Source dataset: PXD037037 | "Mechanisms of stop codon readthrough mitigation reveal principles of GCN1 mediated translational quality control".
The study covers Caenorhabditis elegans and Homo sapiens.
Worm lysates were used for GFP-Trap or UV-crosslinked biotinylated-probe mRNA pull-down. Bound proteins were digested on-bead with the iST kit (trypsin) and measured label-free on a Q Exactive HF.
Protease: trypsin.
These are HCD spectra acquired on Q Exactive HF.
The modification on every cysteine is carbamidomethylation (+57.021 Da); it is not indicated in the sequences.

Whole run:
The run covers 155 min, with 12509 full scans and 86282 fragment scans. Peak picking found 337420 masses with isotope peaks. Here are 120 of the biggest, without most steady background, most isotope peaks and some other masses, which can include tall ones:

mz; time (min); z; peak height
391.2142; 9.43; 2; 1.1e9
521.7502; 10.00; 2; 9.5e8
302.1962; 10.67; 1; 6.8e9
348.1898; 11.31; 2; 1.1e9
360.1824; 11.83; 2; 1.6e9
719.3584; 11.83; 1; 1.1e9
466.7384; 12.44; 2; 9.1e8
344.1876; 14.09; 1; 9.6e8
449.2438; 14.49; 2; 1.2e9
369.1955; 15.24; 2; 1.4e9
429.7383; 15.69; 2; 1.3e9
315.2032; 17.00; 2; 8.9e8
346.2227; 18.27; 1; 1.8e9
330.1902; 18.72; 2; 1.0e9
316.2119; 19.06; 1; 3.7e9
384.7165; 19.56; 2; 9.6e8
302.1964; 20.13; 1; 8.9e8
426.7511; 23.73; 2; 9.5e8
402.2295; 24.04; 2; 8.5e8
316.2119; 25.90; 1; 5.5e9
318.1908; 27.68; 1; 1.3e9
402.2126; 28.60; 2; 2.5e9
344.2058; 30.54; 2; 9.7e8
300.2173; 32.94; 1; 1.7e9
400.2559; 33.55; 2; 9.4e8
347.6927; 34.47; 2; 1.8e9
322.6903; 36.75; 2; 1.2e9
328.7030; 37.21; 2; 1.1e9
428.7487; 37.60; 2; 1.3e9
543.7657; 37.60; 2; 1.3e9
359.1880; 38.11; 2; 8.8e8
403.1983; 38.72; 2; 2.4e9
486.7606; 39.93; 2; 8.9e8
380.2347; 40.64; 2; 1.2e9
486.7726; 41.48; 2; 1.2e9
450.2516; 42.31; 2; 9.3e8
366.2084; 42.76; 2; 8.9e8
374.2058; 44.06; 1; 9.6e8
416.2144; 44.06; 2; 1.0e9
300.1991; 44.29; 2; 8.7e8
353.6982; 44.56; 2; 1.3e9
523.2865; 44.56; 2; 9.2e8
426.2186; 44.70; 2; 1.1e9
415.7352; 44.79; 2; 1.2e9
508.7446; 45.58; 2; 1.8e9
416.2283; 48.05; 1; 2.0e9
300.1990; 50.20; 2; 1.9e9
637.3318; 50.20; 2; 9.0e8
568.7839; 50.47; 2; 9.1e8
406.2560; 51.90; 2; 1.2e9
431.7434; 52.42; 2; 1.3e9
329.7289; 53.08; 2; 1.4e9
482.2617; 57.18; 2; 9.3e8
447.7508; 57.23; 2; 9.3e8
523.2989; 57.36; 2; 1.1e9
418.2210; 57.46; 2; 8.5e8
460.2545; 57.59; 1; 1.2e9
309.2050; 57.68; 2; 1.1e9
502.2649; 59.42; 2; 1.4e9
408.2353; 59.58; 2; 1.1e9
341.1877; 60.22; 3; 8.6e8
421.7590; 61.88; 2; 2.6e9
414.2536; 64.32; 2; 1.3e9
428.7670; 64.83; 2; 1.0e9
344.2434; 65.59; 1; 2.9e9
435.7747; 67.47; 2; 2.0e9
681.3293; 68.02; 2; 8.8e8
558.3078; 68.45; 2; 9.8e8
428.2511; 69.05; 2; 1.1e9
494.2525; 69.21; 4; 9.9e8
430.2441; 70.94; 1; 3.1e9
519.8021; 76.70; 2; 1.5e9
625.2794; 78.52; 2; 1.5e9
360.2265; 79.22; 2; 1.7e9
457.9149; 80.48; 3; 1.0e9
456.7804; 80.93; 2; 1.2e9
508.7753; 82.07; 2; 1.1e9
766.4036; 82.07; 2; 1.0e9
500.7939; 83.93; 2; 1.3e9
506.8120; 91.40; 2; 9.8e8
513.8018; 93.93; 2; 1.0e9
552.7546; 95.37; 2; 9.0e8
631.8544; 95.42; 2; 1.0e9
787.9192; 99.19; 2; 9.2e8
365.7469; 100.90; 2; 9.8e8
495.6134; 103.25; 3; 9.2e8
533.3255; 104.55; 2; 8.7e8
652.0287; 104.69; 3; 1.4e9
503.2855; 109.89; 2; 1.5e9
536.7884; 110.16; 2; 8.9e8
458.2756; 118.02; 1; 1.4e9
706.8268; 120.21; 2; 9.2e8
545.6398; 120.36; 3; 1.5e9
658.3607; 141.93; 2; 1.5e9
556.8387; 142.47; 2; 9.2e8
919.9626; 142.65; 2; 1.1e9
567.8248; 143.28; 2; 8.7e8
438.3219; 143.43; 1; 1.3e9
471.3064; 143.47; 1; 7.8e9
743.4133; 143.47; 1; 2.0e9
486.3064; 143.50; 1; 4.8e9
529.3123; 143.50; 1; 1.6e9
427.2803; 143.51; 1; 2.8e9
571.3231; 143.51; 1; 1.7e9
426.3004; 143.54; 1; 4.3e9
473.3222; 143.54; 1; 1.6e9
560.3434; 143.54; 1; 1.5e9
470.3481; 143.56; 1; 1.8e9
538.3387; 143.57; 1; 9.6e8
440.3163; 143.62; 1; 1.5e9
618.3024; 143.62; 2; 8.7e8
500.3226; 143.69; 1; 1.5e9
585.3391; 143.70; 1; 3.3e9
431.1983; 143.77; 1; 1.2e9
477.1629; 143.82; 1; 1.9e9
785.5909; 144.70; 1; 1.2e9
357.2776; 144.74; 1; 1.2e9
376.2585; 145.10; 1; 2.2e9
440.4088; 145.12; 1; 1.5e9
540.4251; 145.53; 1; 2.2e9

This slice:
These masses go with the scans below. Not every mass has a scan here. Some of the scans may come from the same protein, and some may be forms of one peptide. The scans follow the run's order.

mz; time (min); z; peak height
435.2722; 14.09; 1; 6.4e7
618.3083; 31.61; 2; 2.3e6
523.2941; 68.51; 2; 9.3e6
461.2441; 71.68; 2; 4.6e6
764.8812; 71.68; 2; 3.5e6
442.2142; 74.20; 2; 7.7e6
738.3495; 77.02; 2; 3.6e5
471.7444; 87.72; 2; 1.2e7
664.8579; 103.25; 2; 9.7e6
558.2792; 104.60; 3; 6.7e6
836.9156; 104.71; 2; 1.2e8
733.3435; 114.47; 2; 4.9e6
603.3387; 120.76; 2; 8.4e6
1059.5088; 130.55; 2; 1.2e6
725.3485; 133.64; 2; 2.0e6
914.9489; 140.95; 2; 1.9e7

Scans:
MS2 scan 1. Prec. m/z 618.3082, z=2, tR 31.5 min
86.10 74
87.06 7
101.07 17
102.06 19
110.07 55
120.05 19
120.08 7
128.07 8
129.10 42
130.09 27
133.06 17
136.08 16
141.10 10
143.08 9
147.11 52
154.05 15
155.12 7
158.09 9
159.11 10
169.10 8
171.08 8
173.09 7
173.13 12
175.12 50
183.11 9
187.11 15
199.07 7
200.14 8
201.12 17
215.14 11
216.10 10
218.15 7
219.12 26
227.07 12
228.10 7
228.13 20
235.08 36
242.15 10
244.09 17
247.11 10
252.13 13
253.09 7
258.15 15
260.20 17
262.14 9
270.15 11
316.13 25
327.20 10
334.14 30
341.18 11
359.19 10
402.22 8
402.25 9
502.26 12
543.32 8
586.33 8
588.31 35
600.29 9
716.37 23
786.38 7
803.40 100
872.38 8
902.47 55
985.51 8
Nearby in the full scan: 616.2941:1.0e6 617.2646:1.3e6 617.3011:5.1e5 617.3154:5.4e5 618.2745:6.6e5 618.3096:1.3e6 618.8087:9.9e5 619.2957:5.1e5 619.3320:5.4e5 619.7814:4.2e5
Matches:
1) VSM[Oxidation]VSQGENIR (confident)
Source protein: Gelsolin-like protein 1 (gsnl-1, Q21253)
Fragment ions: 803.40 [y7]; 86.10 [immonium L/I]; 902.47 [y8]; 175.12 [y1]; 588.31 [y5]; 334.14 [b3]; 316.13 [b3-H2O]; 716.37 [y6]; 102.06 [immonium E]; 101.07 [immonium Q]; 187.11 [b2]; 270.15 [b3-CH4SO]; 159.11 [a2]; 158.09 [y1-NH3]; 402.25 [y3]; 985.51 [y9-CH4SO]; 169.10 [b2-H2O]; 786.38 [y7-NH3]; 87.06 [immonium N]

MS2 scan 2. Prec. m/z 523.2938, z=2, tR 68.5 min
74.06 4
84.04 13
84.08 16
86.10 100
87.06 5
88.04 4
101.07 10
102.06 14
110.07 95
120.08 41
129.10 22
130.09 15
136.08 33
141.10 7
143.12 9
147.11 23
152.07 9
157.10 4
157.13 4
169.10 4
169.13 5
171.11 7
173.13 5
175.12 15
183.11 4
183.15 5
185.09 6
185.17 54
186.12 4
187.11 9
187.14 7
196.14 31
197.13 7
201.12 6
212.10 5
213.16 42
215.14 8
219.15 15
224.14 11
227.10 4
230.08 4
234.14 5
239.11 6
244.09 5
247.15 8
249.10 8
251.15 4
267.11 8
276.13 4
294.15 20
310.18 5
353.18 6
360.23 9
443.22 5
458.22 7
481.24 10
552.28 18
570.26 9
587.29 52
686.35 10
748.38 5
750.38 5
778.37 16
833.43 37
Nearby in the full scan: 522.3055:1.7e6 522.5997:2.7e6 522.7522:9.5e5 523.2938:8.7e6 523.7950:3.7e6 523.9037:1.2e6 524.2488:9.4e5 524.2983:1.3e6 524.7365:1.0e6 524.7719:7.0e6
Matches:
1) IVFVPNNSR (confident)
Source protein: Uncharacterized protein B0495.9 (B0495.9, Q09218)
Fragment ions: 86.10 [immonium L/I]; 185.17 [a2]; 587.29 [y5]; 213.16 [b2]; 120.08 [immonium F]; 833.43 [y7]; 294.15 [y5(2+)]; 175.12 [y1]; 219.15 [int(VF-CO)]; 686.35 [y6]; 360.23 [b3]; 570.26 [y5-NH3]; 247.15 [int(VF)]; 197.13 [int(VP)]; 169.13 [int(VP-CO)]; 87.06 [immonium N]; 212.10 [int(PN)]

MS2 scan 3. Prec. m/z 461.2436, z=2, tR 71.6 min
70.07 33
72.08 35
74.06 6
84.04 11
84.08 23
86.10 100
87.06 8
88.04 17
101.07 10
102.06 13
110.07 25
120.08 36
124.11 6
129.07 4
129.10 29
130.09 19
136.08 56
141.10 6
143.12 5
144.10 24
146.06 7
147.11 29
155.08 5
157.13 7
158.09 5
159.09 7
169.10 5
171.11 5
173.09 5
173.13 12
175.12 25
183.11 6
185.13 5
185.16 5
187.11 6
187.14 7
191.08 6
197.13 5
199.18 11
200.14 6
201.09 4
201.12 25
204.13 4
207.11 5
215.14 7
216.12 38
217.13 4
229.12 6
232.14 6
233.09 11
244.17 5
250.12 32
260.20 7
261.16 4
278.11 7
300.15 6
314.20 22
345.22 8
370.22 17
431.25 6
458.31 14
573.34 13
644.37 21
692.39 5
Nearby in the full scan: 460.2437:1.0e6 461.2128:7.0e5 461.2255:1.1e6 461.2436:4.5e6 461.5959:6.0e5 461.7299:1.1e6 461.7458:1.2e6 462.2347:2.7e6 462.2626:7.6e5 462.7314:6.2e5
Matches:
1) NYADIIGR (confident)
Source protein: T2SSF domain-containing protein (CELE_F07C3.9, Q19154)
Fragment ions: 86.10 [immonium L/I]; 136.08 [immonium Y]; 250.12 [a2]; 175.12 [y1]; 644.37 [y6]; 88.04 [immonium D]; 458.31 [y4]; 573.34 [y5]; 87.06 [a1]; 345.22 [y3]; 278.11 [b2]; 232.14 [y2]; 300.15 [int(ADI)]; 158.09 [y1-NH3]

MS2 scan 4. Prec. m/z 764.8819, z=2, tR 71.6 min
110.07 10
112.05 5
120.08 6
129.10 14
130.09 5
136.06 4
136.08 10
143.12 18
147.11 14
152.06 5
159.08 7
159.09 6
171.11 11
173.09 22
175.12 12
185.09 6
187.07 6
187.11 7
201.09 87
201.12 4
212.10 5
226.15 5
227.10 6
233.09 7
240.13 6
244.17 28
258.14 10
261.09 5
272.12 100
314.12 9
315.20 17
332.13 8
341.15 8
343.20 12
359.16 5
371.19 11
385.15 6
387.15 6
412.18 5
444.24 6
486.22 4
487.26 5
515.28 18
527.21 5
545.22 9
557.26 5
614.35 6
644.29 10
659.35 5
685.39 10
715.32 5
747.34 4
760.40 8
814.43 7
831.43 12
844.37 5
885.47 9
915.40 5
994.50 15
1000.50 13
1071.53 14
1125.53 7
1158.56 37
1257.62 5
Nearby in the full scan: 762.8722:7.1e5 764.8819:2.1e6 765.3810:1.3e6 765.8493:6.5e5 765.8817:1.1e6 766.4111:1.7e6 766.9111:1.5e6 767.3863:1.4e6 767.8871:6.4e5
Matches:
1) AEAVSADAEAVAEAPK (confident)
Source protein: RRM domain-containing protein (rbm-34, Q95QL3)
Fragment ions: 272.12 [b3]; 201.09 [b2]; 1158.56 [y12]; 244.17 [y2]; 173.09 [a2]; 515.28 [y5]; 143.12 [int(AV-CO)]; 315.20 [y3]; 147.11 [y1]; 1071.53 [y11]; 129.10 [y1-H2O]; 1000.50 [y10]; 343.20 [a4]; 371.19 [b4]; 171.11 [int(AV)]; 644.29 [b7]; 685.39 [y7]; 258.14 [int(AVS)]; 885.47 [y9]; 159.08 [int(SA)]; 187.11 [int(VS)]; 814.43 [y8]; 614.35 [y6]; 387.15 [int(ADAE)]; 444.24 [y4]; 240.13 [int(AVS-H2O)]; 187.07 [int(AD)]; 844.37 [b9]; 715.32 [b8]; 915.40 [b10]; 130.09 [y1-NH3]; 226.15 [y2-H2O]; 1257.62 [y13]

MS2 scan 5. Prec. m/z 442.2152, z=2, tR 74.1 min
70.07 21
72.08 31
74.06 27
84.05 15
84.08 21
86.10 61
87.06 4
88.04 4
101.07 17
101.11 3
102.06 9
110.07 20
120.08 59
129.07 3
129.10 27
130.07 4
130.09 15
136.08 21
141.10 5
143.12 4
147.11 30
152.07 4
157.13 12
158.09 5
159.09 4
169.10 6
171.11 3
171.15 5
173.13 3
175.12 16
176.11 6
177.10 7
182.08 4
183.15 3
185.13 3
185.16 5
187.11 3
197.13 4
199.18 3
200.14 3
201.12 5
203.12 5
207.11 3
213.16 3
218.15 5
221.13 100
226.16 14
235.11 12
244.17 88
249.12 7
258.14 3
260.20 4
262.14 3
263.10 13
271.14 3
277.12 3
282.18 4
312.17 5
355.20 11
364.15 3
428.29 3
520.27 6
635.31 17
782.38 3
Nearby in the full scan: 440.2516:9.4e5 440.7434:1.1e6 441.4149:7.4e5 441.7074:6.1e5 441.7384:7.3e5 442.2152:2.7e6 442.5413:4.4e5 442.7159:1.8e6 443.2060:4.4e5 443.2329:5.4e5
Matches:
1) TFDFEPK (confident)
Source protein: glutamine synthetase (gln-1, Q95YD1)
Fragment ions: 221.13 [a2]; 244.17 [y2]; 120.08 [immonium F]; 147.11 [y1]; 74.06 [a1]; 129.10 [y1-H2O]; 84.08 [immonium K-NH3]; 70.07 [immonium P]; 635.31 [y5]; 130.09 [y1-NH3]; 84.05 [immonium E-H2O]; 226.16 [y2-H2O]; 263.10 [int(FD)]; 235.11 [int(FD-CO)]; 355.20 [y3-H2O]; 102.06 [immonium E]; 249.12 [b2]; 520.27 [y4]; 88.04 [immonium D]; 101.11 [immonium K]; 277.12 [int(FE)]; 364.15 [b3]

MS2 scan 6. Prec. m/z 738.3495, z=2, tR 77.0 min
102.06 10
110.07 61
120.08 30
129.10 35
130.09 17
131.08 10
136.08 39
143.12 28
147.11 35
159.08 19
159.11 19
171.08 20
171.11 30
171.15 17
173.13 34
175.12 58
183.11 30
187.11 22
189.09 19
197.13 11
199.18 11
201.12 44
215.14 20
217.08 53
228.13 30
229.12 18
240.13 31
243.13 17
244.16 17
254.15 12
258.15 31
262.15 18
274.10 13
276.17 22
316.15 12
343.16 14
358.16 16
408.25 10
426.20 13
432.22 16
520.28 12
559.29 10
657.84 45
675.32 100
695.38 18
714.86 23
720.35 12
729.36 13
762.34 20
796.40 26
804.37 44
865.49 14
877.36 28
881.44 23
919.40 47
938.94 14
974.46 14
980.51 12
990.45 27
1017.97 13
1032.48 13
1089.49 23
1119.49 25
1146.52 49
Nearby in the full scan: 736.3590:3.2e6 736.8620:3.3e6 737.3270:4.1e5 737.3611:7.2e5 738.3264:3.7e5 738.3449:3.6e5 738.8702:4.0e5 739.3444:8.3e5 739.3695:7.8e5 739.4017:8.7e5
Matches:
1) TDLGGLDEPGCVSR (probable)
Source protein: Acyl_transf_3 domain-containing protein (oac-59, A3QMB6)
Fragment ions: 675.32 [y6]; 175.12 [y1]; 217.08 [b2]; 1146.52 [y11]; 919.40 [y8]; 804.37 [y7]; 228.13 [int(LGG)]; 1089.49 [y10]; 189.09 [a2]; 262.15 [y2]; 358.16 [int(LDE)]; 343.16 [int(DLGG)]; 426.20 [b5-H2O]; 1032.48 [y9]; 102.06 [immonium E]

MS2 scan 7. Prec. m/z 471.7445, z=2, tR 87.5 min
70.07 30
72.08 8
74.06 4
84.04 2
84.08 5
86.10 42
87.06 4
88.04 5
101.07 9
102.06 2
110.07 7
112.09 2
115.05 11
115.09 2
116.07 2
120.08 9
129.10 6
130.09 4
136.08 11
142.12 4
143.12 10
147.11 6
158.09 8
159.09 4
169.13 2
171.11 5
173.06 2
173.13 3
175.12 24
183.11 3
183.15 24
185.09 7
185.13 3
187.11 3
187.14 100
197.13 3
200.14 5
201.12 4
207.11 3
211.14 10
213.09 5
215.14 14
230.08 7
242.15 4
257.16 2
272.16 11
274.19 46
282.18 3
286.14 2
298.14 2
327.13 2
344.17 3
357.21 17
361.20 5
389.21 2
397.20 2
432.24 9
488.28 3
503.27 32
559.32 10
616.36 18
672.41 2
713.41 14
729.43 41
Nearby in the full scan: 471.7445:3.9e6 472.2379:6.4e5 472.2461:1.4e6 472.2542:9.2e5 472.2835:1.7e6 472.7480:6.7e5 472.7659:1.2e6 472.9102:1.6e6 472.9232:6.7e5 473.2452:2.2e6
Matches:
1) GGDPLAAWR (confident)
Source protein: Cathepsin B-like cysteine proteinase 6 (cpr-6, P43510)
Fragment ions: 86.10 [immonium L/I]; 503.27 [y4]; 70.07 [immonium P]; 175.12 [y1]; 616.36 [y5]; 357.21 [y6(2+)]; 713.41 [y6]; 115.05 [b2]; 432.24 [y3]; 158.09 [y1-NH3]; 230.08 [b3]; 88.04 [immonium D]; 361.20 [y2]; 87.06 [a2]; 159.09 [immonium W]; 282.18 [int(PLA)]; 344.17 [y2-NH3]; 327.13 [b4]; 112.09 [immonium R-NH3]

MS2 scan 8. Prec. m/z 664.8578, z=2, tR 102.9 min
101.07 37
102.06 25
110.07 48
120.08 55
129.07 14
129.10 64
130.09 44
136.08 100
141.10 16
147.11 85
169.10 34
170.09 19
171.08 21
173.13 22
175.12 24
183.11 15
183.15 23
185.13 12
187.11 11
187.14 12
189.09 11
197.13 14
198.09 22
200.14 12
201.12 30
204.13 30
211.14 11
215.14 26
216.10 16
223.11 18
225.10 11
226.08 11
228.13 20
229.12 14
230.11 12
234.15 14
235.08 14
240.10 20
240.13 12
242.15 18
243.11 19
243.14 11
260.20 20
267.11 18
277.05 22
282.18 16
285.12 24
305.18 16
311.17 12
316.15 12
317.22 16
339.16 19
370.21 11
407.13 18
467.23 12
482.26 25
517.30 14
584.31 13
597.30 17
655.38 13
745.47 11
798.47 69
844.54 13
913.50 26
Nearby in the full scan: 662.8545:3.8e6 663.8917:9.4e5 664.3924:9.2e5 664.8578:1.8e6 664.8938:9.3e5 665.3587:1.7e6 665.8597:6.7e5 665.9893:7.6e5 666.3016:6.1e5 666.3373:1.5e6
Matches:
1) GGTSLDPALAEIGK (confident)
Source protein: Gelsolin-like protein 1 (gsnl-1, Q21253)
Fragment ions: 147.11 [y1]; 798.47 [y8]; 129.10 [y1-H2O]; 130.09 [y1-NH3]; 204.13 [y2]; 913.50 [y9]; 482.26 [int(PALAE)]; 102.06 [immonium E]; 285.12 [b4-H2O]; 198.09 [b3-H2O]; 282.18 [int(PAL)]; 216.10 [b3]; 317.22 [y3]; 517.30 [y5]; 316.15 [int(SLD)]; 187.11 [y2-NH3]

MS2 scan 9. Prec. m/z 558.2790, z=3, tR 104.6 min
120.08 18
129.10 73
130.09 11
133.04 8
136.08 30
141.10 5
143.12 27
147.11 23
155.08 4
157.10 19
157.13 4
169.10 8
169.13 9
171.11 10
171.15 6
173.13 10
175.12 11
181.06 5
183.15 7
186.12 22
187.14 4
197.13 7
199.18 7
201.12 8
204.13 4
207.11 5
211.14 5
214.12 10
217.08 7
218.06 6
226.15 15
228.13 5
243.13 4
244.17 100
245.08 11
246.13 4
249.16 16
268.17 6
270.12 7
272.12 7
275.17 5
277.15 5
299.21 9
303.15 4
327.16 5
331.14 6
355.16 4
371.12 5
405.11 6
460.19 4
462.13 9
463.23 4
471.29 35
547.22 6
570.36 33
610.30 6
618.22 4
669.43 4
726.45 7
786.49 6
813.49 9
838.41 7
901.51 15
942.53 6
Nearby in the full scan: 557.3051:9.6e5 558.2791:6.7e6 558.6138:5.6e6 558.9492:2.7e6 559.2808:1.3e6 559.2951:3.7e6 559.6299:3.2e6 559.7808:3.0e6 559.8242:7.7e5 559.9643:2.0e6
Matches:
1) GVDECGIESGVVGGIPK (confident)
Source protein: Cathepsin B-like cysteine proteinase 6 (cpr-6, P43510)
Fragment ions: 244.17 [y2]; 129.10 [a2]; 471.29 [y5]; 570.36 [y6]; 143.12 [int(GI-CO)]; 147.11 [y1]; 157.10 [b2]; 226.15 [y2-H2O]; 130.09 [y1-NH3]; 245.08 [int(DE)]; 214.12 [int(VGG)]; 171.11 [int(GI)]; 462.13 [int(DECG)]; 813.49 [y9]; 133.04 [immonium C(cam)]; 726.45 [y8]; 217.08 [int(ES)]; 272.12 [b3]; 183.15 [int(IP-CO)]; 331.14 [int(CGI)]; 405.11 [int(DEC)]; 218.06 [int(CG)]; 268.17 [int(GIP)]; 942.53 [y10]; 211.14 [int(IP)]; 228.13 [int(GGI)]; 243.13 [int(IE)]; 669.43 [y7]; 618.22 [b6]; 460.19 [int(ECGI)]
Probably mixed in: LYEVFGMAGK [z=2] - 204.13 [y2]; 275.17 [y3]; 277.15 [b2]; 463.23 [y5]; 610.30 [y6]; 838.41 [y8]

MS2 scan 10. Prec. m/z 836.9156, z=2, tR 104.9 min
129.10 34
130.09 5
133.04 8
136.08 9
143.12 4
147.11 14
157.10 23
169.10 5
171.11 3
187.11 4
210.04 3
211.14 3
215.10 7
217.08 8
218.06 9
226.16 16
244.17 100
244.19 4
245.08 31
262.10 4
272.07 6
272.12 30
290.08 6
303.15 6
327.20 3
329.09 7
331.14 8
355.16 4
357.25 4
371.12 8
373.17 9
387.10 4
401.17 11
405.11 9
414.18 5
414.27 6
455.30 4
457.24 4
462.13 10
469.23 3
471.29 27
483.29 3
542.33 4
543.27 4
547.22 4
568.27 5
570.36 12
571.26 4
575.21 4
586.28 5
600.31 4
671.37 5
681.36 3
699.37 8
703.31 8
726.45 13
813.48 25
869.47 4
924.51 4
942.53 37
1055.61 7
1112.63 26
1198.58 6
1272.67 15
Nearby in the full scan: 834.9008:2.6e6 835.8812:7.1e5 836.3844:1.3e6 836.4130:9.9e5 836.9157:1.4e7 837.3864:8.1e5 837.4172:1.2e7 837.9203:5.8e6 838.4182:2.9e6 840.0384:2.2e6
The same neutral mass as scan 9, at another charge and at about the same time. Recurring here: that scan's b3, y1, y2, y5, y6, y8, y9 and y10.
Matches:
1) GVDECGIESGVVGGIPK (confident)
Source protein: Cathepsin B-like cysteine proteinase 6 (cpr-6, P43510)
Fragment ions: 244.17 [y2]; 942.53 [y10]; 129.10 [a2]; 245.08 [int(DE)]; 272.12 [b3]; 471.29 [y5]; 1112.63 [y12]; 813.48 [y9]; 157.10 [b2]; 226.16 [y2-H2O]; 1272.67 [y13]; 147.11 [y1]; 726.45 [y8]; 570.36 [y6]; 401.17 [b4]; 462.13 [int(DECG)]; 218.06 [int(CG)]; 373.17 [a4]; 405.11 [int(DEC)]; 133.04 [immonium C(cam)]; 217.08 [int(ES)]; 331.14 [int(CGI)]; 215.10 [int(VD)]; 1055.61 [y11]; 272.07 [int(EC-H2O)]; 414.27 [y4]; 290.08 [int(EC)]; 130.09 [y1-NH3]; 187.11 [int(VD-CO)]; 924.51 [y10-H2O]; 387.10 [int(DEC-H2O)]; 143.12 [int(GI-CO)]; 357.25 [y3]; 171.11 [int(GI)]; 327.20 [int(VGGI)]; 211.14 [int(IP)]

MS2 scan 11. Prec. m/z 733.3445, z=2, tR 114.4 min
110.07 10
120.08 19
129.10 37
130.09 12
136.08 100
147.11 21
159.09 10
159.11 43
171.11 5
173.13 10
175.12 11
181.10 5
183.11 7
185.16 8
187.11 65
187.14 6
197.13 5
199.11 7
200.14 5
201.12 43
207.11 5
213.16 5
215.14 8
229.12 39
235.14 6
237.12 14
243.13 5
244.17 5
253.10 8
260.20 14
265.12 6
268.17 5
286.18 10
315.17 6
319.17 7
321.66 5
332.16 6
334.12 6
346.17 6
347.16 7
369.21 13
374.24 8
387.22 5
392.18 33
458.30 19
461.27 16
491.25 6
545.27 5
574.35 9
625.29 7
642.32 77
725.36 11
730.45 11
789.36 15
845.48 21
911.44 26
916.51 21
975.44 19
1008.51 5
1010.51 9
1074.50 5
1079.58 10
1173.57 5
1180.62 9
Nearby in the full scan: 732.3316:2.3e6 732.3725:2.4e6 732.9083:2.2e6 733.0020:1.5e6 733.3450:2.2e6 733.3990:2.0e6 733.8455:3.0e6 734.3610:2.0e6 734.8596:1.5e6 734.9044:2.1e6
Matches:
1) DLYVWM[Oxidation]PPESGR (confident)
Source protein: Gelsolin-like protein 1 (gsnl-1, Q21253)
Fragment ions: 136.08 [immonium Y]; 642.32 [y6]; 201.12 [a2]; 229.12 [b2]; 392.18 [b3]; 911.44 [y8-CH4SO]; 975.44 [y8]; 789.36 [y7]; 175.12 [y1]; 725.36 [y7-CH4SO]; 159.09 [immonium W]; 1010.51 [y9-CH4SO]; 625.29 [y6-NH3]; 319.17 [y3]; 491.25 [b4]; 1173.57 [y10-CH4SO]; 1074.50 [y9]; 545.27 [y5]; 321.66 [y6(2+)]

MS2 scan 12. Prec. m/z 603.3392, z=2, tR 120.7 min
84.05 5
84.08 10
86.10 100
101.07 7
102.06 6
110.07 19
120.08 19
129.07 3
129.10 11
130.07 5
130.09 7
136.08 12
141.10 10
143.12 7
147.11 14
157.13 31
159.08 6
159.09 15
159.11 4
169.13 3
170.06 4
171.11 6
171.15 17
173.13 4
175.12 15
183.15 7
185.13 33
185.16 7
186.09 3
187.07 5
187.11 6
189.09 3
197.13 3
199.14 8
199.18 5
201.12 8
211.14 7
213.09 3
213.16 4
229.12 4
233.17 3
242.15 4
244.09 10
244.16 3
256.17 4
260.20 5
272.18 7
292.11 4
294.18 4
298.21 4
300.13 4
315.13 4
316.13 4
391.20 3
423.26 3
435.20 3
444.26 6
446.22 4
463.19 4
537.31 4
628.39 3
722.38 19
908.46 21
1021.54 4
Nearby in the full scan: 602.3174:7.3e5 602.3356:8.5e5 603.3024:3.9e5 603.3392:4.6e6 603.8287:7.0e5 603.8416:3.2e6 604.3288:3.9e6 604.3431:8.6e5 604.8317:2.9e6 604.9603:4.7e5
Matches:
1) ALIWGQNYLK (confident)
Source protein: Gelsolin-like protein 1 (gsnl-1, Q21253)
Fragment ions: 86.10 [immonium L/I]; 185.13 [b2]; 157.13 [a2]; 908.46 [y7]; 722.38 [y6]; 159.09 [immonium W]; 147.11 [y1]; 136.08 [immonium Y]; 129.10 [y1-H2O]; 84.08 [immonium K-NH3]; 130.09 [y1-NH3]; 101.07 [immonium Q]; 260.20 [y2]; 84.05 [immonium Q-NH3]; 1021.54 [y8]; 298.21 [b3]; 537.31 [y4]; 446.22 [y7-NH3(2+)]; 300.13 [int(GQN)]; 463.19 [int(GQNY)]; 186.09 [int(GQ)]; 423.26 [y3]; 391.20 [int(NYL)]

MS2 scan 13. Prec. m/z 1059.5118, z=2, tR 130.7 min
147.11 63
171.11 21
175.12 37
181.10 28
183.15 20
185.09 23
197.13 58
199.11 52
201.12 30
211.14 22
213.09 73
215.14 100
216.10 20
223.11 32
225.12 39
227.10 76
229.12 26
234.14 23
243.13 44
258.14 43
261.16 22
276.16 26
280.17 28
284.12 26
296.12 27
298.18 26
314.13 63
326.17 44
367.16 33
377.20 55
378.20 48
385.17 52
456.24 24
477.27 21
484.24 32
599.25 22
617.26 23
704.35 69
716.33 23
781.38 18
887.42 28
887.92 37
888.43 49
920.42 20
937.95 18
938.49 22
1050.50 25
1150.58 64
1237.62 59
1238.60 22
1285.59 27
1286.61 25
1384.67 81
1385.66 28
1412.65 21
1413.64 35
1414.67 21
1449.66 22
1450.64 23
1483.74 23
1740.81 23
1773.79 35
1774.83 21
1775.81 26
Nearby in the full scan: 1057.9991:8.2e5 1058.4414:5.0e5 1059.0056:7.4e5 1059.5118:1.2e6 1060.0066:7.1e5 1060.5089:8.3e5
Matches:
1) SYPESAVFSPDANYLVSGSK (probable)
Source protein: Smu-1 suppressor of mec-8 and unc-52 protein (smu-1, G5EEG7)
Fragment ions: 1384.67 [y13]; 1150.58 [y11]; 147.11 [y1]; 314.13 [int(PES)]; 1237.62 [y12]; 385.17 [int(PESA)]; 378.20 [y4]; 258.14 [int(SAV)]; 484.24 [int(PESAV)]; 223.11 [a2]; 296.12 [int(PES-H2O)]; 284.12 [int(PDA)]; 1050.50 [prec-H2O(2+)]; 617.26 [b6-H2O]; 1483.74 [y14]; 716.33 [b7-H2O]; 234.14 [y2]; 1740.81 [b16]; 938.49 [y9]; 477.27 [y5]

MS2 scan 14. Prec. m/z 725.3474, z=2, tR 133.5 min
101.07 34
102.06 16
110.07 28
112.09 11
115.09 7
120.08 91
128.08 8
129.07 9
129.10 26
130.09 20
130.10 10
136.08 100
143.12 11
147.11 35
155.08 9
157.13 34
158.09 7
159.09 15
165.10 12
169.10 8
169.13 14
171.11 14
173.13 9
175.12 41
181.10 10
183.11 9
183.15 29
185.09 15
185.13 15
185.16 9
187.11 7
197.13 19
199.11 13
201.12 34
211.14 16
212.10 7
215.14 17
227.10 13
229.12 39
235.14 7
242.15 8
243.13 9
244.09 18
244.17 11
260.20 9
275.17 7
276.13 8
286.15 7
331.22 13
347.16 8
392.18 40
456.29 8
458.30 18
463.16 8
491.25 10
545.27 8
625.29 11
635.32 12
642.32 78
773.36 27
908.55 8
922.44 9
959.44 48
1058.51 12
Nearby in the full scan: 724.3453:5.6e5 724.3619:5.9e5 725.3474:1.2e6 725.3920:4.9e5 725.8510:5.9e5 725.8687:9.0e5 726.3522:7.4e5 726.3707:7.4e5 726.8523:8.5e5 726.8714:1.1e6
Compared with scan 11, the neutral mass is about 15.99 Da lighter. Shared peaks include that scan's b2, b3, b4, y1, y5 and y6. Shifted by that mass: that scan's y7 to 773.36, y8 to 959.44, y9 to 1058.51.
Matches:
1) DLYVWMPPESGR (confident)
Source protein: Gelsolin-like protein 1 (gsnl-1, Q21253)
Fragment ions: 136.08 [immonium Y]; 642.32 [y6]; 959.44 [y8]; 175.12 [y1]; 392.18 [b3]; 229.12 [b2]; 201.12 [a2]; 773.36 [y7]; 102.06 [immonium E]; 159.09 [immonium W]; 1058.51 [y9]; 112.09 [immonium R-NH3]; 625.29 [y6-NH3]; 491.25 [b4]; 545.27 [y5]; 158.09 [y1-NH3]

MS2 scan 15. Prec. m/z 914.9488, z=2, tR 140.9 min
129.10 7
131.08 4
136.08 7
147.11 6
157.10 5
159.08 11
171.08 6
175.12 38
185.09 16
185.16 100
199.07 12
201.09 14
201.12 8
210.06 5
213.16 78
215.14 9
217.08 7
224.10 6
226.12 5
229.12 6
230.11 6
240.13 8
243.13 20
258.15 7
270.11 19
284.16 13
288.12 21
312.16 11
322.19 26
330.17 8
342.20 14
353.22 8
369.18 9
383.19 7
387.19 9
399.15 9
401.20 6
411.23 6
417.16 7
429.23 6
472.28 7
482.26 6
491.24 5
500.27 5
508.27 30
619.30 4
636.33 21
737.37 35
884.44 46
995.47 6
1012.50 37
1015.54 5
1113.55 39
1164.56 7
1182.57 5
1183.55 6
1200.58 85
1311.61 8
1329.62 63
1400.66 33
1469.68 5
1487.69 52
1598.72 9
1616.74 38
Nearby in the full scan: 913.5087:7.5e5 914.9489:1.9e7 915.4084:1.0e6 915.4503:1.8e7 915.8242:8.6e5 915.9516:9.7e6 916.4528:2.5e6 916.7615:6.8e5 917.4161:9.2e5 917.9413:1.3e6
Matches:
1) VLESAESTQFTQWFR (confident)
Source protein: Gelsolin-like protein 1 (gsnl-1, Q21253)
Fragment ions: 185.16 [a2]; 1200.58 [y9]; 213.16 [b2]; 1329.62 [y10]; 1487.69 [y12]; 884.44 [y6]; 1113.55 [y8]; 175.12 [y1]; 1616.74 [y13]; 1012.50 [y7]; 737.37 [y5]; 1400.66 [y11]; 508.27 [y3]; 322.19 [y2]; 288.12 [int(ESA)]; 636.33 [y4]; 243.13 [int(LE)]; 270.11 [int(ESA-H2O)]; 201.09 [int(AE)]; 342.20 [b3]; 199.07 [int(ES-H2O)]; 159.08 [int(SA)]; 312.16 [int(LES-H2O)]; 215.14 [int(LE-CO)]; 1598.72 [y13-H2O]; 330.17 [int(LES)]; 1311.61 [y10-H2O]; 417.16 [int(ESAE)]; 217.08 [int(ES)]; 472.28 [a5]; 482.26 [b5-H2O]; 1183.55 [y9-NH3]; 429.23 [b4]; 995.47 [y7-NH3]; 230.11 [int(TQ)]; 401.20 [int(LESA)]; 1469.68 [y12-H2O]; 491.24 [y3-NH3]; 500.27 [b5]; 1182.57 [y9-H2O]; 131.08 [int(SA-CO)]; 619.30 [y4-NH3]

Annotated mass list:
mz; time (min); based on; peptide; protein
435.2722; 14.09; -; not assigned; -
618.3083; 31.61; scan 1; VSM[Oxidation]VSQGENIR; gsnl-1
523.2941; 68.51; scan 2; IVFVPNNSR; B0495.9
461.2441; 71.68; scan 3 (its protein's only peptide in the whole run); NYADIIGR; T2SSF domain-containing protein (Q19154) (rests on one peptide)
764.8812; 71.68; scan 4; AEAVSADAEAVAEAPK; rbm-34
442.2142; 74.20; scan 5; TFDFEPK; gln-1
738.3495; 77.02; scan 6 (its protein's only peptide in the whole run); TDLGGLDEPGCVSR; oac-59 (rests on one peptide)
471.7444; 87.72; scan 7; GGDPLAAWR; cpr-6
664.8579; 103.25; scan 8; GGTSLDPALAEIGK; gsnl-1
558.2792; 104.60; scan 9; GVDECGIESGVVGGIPK; cpr-6
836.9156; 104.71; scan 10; GVDECGIESGVVGGIPK; cpr-6
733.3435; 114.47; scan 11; DLYVWM[Oxidation]PPESGR; gsnl-1
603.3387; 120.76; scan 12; ALIWGQNYLK; gsnl-1
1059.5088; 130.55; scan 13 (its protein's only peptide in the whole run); SYPESAVFSPDANYLVSGSK; smu-1 (rests on one peptide)
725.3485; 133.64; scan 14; DLYVWMPPESGR; gsnl-1
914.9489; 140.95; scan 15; VLESAESTQFTQWFR; gsnl-1

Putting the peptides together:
- Scans 1, 8, 11, 12, 14 and 15: 5 peptides of Gelsolin-like protein 1 (gsnl-1, Q21253). These scans cover residues 2-15, 171-182, 265-275, 310-319 and 332-346 of its 475 residues.
- Scans 7, 9 and 10: 2 peptides of Cathepsin B-like cysteine proteinase 6 (cpr-6, P43510). These scans cover residues 176-184 and 342-358 of its 379 residues.